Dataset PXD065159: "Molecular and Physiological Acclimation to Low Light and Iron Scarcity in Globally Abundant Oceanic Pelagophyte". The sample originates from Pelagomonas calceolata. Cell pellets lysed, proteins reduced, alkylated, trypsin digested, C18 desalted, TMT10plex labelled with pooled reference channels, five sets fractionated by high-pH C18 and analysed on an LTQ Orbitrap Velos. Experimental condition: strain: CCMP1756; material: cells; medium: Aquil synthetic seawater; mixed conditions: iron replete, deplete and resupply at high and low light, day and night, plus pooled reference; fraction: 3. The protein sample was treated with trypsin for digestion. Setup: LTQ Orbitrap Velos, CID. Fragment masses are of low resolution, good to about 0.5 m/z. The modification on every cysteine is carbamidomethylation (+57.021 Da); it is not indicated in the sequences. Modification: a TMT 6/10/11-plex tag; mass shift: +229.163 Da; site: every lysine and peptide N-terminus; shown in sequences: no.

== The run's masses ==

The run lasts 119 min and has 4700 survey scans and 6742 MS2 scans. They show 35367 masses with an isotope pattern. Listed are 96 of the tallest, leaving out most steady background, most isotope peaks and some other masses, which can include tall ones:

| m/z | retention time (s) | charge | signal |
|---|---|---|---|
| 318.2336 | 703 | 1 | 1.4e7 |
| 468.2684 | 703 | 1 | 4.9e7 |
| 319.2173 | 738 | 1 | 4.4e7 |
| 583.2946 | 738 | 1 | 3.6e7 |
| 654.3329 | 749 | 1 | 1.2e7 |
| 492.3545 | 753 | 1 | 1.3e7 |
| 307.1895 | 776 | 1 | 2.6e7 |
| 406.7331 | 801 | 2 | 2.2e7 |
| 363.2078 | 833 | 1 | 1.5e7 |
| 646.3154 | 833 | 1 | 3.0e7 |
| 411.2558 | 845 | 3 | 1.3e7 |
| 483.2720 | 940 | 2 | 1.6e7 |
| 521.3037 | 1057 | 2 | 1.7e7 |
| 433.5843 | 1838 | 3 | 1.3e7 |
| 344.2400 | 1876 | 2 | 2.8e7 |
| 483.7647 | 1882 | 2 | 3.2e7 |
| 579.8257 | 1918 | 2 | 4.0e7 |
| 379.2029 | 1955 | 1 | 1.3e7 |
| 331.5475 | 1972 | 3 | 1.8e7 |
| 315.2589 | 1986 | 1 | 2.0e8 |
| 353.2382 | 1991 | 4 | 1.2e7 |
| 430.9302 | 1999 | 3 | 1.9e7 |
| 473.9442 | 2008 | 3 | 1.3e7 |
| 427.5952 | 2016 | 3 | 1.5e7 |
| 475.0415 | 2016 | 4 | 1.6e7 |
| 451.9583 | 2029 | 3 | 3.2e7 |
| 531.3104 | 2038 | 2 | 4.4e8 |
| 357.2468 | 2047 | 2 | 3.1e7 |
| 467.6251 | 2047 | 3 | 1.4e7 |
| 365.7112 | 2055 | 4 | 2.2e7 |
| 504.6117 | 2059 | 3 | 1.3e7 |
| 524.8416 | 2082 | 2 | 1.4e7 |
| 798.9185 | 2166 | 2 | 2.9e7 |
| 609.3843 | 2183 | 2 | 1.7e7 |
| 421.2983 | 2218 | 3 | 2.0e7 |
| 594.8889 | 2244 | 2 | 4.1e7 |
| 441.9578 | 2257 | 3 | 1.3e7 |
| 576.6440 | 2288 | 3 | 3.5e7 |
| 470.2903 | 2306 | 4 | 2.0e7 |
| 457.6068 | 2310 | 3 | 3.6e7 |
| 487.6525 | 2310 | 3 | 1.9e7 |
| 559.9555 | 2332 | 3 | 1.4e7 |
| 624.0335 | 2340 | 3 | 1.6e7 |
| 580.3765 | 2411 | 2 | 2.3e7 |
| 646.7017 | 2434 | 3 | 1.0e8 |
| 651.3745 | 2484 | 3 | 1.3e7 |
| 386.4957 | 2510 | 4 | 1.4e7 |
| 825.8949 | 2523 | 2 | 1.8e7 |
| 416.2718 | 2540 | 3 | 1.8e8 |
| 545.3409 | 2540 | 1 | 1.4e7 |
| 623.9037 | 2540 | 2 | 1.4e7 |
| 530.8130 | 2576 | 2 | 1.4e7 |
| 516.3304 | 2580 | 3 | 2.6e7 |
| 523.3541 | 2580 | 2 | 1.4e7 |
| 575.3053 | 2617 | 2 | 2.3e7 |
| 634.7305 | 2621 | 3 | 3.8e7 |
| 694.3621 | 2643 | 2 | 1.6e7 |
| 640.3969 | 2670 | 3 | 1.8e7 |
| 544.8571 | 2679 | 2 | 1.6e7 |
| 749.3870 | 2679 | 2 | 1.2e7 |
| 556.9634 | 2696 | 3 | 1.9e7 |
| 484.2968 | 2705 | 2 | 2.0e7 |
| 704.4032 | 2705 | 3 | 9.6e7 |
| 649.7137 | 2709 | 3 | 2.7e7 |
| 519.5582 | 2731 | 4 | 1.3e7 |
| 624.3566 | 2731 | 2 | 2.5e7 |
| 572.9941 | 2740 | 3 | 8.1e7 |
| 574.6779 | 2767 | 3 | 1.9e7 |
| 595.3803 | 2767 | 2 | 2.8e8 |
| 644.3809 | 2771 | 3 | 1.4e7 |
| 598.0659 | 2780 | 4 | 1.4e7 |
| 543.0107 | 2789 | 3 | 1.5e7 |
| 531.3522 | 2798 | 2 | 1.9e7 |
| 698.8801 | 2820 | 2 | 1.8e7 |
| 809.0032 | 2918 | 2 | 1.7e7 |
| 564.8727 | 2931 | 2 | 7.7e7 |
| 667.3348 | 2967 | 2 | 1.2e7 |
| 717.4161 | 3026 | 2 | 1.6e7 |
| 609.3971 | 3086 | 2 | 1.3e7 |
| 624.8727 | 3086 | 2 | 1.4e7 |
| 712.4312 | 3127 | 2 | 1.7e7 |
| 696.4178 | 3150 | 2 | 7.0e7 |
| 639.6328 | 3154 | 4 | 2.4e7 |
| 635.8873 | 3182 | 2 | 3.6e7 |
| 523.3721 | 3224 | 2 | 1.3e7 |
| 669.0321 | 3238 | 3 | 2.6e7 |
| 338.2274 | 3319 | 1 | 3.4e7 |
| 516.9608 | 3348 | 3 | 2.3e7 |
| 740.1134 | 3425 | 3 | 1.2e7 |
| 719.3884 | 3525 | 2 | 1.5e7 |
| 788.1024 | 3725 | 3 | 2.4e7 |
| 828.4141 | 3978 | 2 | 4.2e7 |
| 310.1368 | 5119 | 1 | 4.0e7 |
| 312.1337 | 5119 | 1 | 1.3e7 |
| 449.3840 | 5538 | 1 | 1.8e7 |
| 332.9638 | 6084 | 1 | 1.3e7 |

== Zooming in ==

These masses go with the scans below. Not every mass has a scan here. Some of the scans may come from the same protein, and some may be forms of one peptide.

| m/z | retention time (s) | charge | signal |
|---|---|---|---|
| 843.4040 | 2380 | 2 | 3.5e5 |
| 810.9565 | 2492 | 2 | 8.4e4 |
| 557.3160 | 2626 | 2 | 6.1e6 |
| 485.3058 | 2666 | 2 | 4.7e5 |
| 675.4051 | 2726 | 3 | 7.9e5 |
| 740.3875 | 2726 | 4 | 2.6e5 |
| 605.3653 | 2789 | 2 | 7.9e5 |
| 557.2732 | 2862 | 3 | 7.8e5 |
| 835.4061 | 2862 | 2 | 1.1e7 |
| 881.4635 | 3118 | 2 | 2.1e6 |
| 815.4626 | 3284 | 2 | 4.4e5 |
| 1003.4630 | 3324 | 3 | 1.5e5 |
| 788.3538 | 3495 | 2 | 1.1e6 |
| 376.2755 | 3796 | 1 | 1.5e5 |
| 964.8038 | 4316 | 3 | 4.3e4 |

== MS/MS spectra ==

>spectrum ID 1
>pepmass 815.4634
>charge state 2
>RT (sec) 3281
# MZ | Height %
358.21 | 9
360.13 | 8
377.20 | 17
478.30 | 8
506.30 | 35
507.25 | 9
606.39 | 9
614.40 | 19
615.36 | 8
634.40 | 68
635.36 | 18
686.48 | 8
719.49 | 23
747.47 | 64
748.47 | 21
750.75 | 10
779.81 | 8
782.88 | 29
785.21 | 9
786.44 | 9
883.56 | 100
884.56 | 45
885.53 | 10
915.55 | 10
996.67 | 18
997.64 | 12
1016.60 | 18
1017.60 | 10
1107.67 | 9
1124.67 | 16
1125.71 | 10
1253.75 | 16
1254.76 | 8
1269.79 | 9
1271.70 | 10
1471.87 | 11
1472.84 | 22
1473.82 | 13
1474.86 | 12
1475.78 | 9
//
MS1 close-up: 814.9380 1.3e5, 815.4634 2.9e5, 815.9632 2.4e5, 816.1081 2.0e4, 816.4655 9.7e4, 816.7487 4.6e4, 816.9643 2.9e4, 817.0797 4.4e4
Peptide matches:
1. FEQLPATPATLGR (prob. 0.98)
Peak annotations:
614.40,y6
358.21,y7++
786.44,y8
883.56,y9
996.67,y10
1124.67,y11
1253.75,y12
377.20,b1
506.30,b2
634.40,b3
747.47,b4
915.55,b6
1016.60,b7
1107.67,y11-NH3
478.30,a2
606.39,a3
719.49,a4
507.25,b2 iso1
615.36,y6 iso1
635.36,b3 iso1
748.47,b4 iso1
884.56,y9 iso1
997.64,y10 iso1
1017.60,b7 iso1
1125.71,y11 iso1
1254.76,y12 iso1

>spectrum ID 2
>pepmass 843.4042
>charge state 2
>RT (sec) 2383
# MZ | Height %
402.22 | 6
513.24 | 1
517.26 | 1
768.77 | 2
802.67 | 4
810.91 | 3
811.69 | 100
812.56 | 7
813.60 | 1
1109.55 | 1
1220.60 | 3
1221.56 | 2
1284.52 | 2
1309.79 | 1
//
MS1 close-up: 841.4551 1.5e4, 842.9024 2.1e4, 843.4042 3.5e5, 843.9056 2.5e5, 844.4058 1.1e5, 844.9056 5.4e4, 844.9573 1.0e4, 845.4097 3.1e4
Peptide matches:
1. M[Oxidation]AEFTQSEDVGAR (prob. 0.90)
Peak annotations:
402.22,y4
517.26,y5
1109.55,y10
1284.52,b9
1220.60,y11-H2O

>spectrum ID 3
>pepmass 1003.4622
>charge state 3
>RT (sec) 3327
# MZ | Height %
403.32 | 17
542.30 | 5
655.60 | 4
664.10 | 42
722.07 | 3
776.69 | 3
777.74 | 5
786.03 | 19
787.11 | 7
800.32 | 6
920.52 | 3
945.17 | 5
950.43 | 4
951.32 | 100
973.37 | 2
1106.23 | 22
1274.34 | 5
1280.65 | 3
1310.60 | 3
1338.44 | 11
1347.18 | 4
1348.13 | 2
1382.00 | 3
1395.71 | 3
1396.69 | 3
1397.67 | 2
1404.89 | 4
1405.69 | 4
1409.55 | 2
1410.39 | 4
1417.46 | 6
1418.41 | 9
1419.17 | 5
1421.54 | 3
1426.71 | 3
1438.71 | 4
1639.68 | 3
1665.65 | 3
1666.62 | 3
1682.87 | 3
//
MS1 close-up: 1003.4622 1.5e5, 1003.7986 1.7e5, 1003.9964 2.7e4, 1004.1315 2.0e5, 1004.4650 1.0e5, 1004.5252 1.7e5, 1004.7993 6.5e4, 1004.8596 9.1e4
Peptide matches: unidentified

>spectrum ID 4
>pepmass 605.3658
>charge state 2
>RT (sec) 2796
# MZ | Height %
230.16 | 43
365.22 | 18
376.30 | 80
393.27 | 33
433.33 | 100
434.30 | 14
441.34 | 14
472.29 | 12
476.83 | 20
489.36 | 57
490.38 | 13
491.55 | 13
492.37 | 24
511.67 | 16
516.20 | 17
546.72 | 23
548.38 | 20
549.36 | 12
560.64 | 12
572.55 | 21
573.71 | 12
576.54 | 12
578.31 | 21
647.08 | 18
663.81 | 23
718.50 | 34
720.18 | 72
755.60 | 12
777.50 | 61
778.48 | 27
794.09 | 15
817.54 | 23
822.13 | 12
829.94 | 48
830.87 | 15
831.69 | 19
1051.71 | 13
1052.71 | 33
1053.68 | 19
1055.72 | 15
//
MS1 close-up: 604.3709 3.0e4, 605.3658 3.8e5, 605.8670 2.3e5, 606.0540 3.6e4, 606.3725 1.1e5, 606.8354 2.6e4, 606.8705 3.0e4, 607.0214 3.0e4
Peptide matches:
1. YVGLDGK (prob. 0.99)
Peak annotations:
376.30,y1
433.33,y2
548.38,y3
718.50,y5
817.54,y6
393.27,b1
492.37,b2
549.36,b3
777.50,b5
365.22,a1
434.30,y2 iso1
778.48,b5 iso1

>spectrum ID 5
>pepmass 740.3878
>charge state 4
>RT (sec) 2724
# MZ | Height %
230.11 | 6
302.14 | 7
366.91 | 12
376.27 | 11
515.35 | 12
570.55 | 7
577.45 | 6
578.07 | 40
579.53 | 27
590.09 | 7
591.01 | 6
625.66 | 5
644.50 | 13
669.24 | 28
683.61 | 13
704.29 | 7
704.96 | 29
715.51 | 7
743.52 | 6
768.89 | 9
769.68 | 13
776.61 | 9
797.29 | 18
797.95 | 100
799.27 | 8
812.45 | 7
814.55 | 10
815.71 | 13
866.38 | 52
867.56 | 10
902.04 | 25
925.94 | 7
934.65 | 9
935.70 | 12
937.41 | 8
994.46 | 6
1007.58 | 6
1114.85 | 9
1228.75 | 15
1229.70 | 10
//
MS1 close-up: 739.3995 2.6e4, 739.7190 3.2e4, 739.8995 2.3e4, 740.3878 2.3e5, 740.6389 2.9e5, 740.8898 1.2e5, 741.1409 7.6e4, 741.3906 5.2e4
Peptide matches:
1. GIDEVAGTNAAHGEAGVAYVDEARK (prob. 0.99)
Peak annotations:
376.27,y1
366.91,y4++
669.24,y10++
768.89,y12++
797.29,y13++
866.38,y14++
578.07,y14+++
937.41,y16++
815.71,y22+++
515.35,b3
644.50,b4
743.52,b5
814.55,b6
579.53,b10++
1228.75,b11
683.61,b12++
776.61,b14++
1229.70,b11 iso1

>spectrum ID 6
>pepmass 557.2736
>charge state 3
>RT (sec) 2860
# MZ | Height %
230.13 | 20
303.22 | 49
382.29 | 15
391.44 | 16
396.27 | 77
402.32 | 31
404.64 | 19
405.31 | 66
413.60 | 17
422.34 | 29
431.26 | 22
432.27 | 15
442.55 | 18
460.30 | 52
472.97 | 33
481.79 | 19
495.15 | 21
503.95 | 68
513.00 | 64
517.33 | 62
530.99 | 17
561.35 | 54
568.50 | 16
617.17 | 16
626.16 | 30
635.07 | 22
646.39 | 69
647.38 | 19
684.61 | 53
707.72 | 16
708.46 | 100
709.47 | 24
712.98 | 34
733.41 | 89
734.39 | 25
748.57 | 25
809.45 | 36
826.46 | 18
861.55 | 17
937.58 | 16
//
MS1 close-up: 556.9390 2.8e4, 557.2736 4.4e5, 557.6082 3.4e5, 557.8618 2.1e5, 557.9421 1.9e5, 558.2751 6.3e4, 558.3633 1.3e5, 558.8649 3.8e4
Peptide matches:
1. MAEFTQSEDVGAR (prob. 0.99)
Peak annotations:
303.22,y3
402.32,y4
517.33,y5
646.39,y6
733.41,y7
861.55,y8
431.26,y8++
481.79,y9++
561.35,b3
708.46,b4
809.45,b5
937.58,b6
513.00,b7++
635.07,b9++
684.61,b10++
712.98,b11++
748.57,b12++
422.34,y8-H2O++
460.30,b6-H2O++
503.95,b7-H2O++
568.50,b8-H2O++
647.38,y6 iso1
709.47,b4 iso1
734.39,y7 iso1

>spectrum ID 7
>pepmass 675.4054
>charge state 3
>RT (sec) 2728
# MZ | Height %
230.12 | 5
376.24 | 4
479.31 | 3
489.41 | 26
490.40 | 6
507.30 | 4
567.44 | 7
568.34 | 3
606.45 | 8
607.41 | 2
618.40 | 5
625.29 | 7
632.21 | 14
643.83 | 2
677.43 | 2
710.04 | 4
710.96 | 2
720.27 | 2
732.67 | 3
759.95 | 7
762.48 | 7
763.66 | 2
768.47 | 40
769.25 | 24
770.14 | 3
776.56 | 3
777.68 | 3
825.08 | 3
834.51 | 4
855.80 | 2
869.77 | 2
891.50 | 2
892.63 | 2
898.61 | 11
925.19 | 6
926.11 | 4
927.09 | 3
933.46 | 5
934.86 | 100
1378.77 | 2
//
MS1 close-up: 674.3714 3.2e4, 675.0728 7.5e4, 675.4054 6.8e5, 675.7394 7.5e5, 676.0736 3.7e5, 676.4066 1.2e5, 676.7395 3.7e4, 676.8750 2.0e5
Peptide matches:
1. GGYVAVKETGDLK (prob. 0.99)
Peak annotations:
376.24,y1
489.41,y2
762.48,y5
891.50,y6
710.04,y9++
507.30,b3
606.45,b4
677.43,b5
776.56,b6
567.44,b7++
632.21,b8++
768.47,b11++
825.08,b12++
479.31,a3
490.40,y2 iso1
607.41,b4 iso1
763.66,y5 iso1

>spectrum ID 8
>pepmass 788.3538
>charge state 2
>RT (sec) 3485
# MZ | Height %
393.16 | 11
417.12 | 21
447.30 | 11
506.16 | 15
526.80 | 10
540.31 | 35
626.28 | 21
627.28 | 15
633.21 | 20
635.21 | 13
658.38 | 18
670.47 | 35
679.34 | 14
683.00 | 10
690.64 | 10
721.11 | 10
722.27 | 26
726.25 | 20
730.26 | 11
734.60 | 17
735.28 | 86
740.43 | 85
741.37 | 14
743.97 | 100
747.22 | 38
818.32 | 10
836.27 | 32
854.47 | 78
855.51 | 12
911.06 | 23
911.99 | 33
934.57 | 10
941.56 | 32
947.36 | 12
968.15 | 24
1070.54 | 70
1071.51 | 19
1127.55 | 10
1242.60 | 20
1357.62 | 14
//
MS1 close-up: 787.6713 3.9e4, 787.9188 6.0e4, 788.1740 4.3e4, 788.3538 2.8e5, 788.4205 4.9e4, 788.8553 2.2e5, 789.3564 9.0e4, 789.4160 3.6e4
Peptide matches:
1. YFSINSEGDDEA (prob. 0.99)
Peak annotations:
506.16,y5
635.21,y6
722.27,y7
836.27,y8
393.16,b1
540.31,b2
740.43,b4
854.47,b5
941.56,b6
1070.54,b7
1127.55,b8
1242.60,b9
1357.62,b10
818.32,y8-H2O
741.37,b4 iso1
855.51,b5 iso1
1071.51,b7 iso1

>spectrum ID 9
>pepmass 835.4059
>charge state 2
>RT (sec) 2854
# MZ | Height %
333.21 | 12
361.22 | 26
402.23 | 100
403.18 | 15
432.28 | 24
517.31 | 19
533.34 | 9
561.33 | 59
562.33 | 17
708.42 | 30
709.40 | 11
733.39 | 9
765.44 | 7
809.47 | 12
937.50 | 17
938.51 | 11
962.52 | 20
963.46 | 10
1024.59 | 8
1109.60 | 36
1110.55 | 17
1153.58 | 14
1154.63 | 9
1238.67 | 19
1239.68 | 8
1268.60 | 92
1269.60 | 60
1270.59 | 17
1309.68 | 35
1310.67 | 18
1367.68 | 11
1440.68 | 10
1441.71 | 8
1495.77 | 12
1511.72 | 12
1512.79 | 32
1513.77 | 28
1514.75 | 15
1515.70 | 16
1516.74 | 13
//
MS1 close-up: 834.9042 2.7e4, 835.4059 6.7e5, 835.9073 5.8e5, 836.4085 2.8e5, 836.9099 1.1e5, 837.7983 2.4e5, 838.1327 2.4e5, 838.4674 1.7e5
Same neutral mass as scan 6, in a different charge state and at about the same time. Recurring here: that scan's b3, b4, b5, b6, y4, y5 and y7.
Peptide matches:
1. MAEFTQSEDVGAR (prob. 0.99)
Peak annotations:
402.23,y4
517.31,y5
733.39,y7
962.52,y9
1109.60,y10
1238.67,y11
1309.68,y12
361.22,b1
432.28,b2
561.33,b3
708.42,b4
809.47,b5
937.50,b6
1024.59,b7
1153.58,b8
1268.60,b9
1367.68,b10
1495.77,b12
333.21,a1
533.34,a3
403.18,y4 iso1
562.33,b3 iso1
709.40,b4 iso1
938.51,b6 iso1
963.46,y9 iso1
1110.55,y10 iso1
1154.63,b8 iso1
1239.68,y11 iso1
1269.60,b9 iso1
1310.67,y12 iso1

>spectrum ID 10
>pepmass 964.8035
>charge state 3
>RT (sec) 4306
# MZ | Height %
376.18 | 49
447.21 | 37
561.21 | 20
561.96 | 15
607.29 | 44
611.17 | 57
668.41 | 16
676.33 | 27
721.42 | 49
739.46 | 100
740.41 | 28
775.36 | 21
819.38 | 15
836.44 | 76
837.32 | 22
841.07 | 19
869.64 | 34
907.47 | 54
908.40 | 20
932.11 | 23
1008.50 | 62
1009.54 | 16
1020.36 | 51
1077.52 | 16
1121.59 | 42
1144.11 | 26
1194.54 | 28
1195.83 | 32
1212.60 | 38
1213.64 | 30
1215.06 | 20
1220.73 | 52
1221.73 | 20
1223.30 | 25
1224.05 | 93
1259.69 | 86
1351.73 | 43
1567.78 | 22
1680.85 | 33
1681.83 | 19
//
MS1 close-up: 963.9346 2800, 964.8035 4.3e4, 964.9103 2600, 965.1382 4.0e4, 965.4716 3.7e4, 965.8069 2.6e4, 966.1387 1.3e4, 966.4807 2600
Peptide matches:
1. FGFSAPGDIVMSELGM[Oxidation]TADNCAK (prob. 0.99)
Peak annotations:
376.18,y1
447.21,y2
607.29,y3
721.42,y4
907.47,y6
1212.60,y9
668.41,b4
739.46,b5
1121.59,b9
1220.73,b10
1351.73,b11
676.33,b11++
1567.78,b13
1680.85,b14
841.07,b14++
869.64,b15++
819.38,y5-NH3
1194.54,y9-H2O
775.36,b13-H2O++
836.44,y5 or b6
1008.50,y7 or b8
1077.52,y18++ or b19-H2O++
740.41,b5 iso1
908.40,y6 iso1
1213.64,y9 iso1
1221.73,b10 iso1
1681.83,b14 iso1

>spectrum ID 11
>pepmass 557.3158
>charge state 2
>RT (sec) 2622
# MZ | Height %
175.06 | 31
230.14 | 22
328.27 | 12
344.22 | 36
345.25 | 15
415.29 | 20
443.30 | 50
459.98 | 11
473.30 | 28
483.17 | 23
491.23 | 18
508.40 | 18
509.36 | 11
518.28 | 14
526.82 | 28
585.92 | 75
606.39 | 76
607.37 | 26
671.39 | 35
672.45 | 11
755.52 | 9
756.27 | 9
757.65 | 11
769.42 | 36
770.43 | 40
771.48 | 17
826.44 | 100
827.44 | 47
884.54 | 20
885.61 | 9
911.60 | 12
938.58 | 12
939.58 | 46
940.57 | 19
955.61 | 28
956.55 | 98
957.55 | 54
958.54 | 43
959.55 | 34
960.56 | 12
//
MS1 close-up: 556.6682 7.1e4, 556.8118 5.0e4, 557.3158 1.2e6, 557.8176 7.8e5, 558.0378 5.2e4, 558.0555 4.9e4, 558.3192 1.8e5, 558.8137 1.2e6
Peptide matches:
1. NVYYGIR (prob. 0.99)
Peak annotations:
175.06,y1
345.25,y3
508.40,y4
671.39,y5
770.43,y6
344.22,b1
443.30,b2
606.39,b3
769.42,b4
826.44,b5
939.58,b6
328.27,y3-NH3
491.23,y4-NH3
415.29,a2
607.37,b3 iso1
672.45,y5 iso1
771.48,y6 iso1
827.44,b5 iso1
940.57,b6 iso1

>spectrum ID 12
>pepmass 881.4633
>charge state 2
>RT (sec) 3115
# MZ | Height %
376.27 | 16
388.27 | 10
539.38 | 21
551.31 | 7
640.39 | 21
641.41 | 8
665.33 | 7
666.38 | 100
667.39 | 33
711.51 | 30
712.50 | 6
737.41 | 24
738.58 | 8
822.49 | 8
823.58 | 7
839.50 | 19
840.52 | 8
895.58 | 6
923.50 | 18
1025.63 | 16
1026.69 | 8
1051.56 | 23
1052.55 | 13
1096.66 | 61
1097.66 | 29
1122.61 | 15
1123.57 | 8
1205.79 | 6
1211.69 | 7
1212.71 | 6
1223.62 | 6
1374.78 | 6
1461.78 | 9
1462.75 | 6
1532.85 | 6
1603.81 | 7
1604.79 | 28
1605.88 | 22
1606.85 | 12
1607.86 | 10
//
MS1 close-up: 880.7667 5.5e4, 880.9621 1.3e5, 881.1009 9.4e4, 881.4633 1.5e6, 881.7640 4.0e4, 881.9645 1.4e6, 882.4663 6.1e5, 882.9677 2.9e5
Peptide matches:
1. ASYDAWQATYK (prob. 0.99)
Peak annotations:
376.27,y1
539.38,y2
640.39,y3
711.51,y4
839.50,y5
1025.63,y6
1096.66,y7
1211.69,y8
1374.78,y9
1461.78,y10
388.27,b2
551.31,b3
666.38,b4
737.41,b5
923.50,b6
1051.56,b7
1122.61,b8
1223.62,b9
822.49,y5-NH3
1205.79,b9-H2O
895.58,a6
641.41,y3 iso1
667.39,b4 iso1
712.50,y4 iso1
738.58,b5 iso1
840.52,y5 iso1
1026.69,y6 iso1
1052.55,b7 iso1
1097.66,y7 iso1
1123.57,b8 iso1
1212.71,y8 iso1
1462.75,y10 iso1

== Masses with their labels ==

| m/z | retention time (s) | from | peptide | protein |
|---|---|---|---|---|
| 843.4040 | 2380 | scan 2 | M[Oxidation]AEFTQSEDVGAR | transketolase (A0A7S4E6F1) |
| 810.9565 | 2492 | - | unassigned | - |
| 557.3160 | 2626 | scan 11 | NVYYGIR | transketolase (A0A7S4E6F1) |
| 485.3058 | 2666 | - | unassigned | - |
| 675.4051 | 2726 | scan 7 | GGYVAVKETGDLK | transketolase (A0A7S4E6F1) |
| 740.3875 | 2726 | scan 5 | GIDEVAGTNAAHGEAGVAYVDEARK | transketolase (A0A7S4E6F1) |
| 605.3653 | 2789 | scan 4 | YVGLDGK | transketolase (A0A7S4E6F1) |
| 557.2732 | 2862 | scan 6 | MAEFTQSEDVGAR | transketolase (A0A7S4E6F1) |
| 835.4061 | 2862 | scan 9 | MAEFTQSEDVGAR | transketolase (A0A7S4E6F1) |
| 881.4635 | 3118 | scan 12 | ASYDAWQATYK | transketolase (A0A7S4E6F1) |
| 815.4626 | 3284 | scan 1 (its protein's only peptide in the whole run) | FEQLPATPATLGR | Uncharacterized protein (A0A7S4A7H2) (rests on one peptide) |
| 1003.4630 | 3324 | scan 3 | unassigned | - |
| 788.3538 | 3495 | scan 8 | YFSINSEGDDEA | Large ribosomal subunit protein eL22 (A0A8J2SX09) |
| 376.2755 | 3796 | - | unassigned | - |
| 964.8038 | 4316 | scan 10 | FGFSAPGDIVMSELGM[Oxidation]TADNCAK | transketolase (A0A7S4E6F1) |

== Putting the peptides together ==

- Scans 2, 4, 5, 6, 7, 9, 10, 11 and 12: 7 peptides of transketolase (PCAL00307_LOCUS8523, A0A7S4E6F1). These scans cover residues 249-261, 308-332, 360-370, 462-468, 595-607, 675-681 and 688-710 of its 716 residues.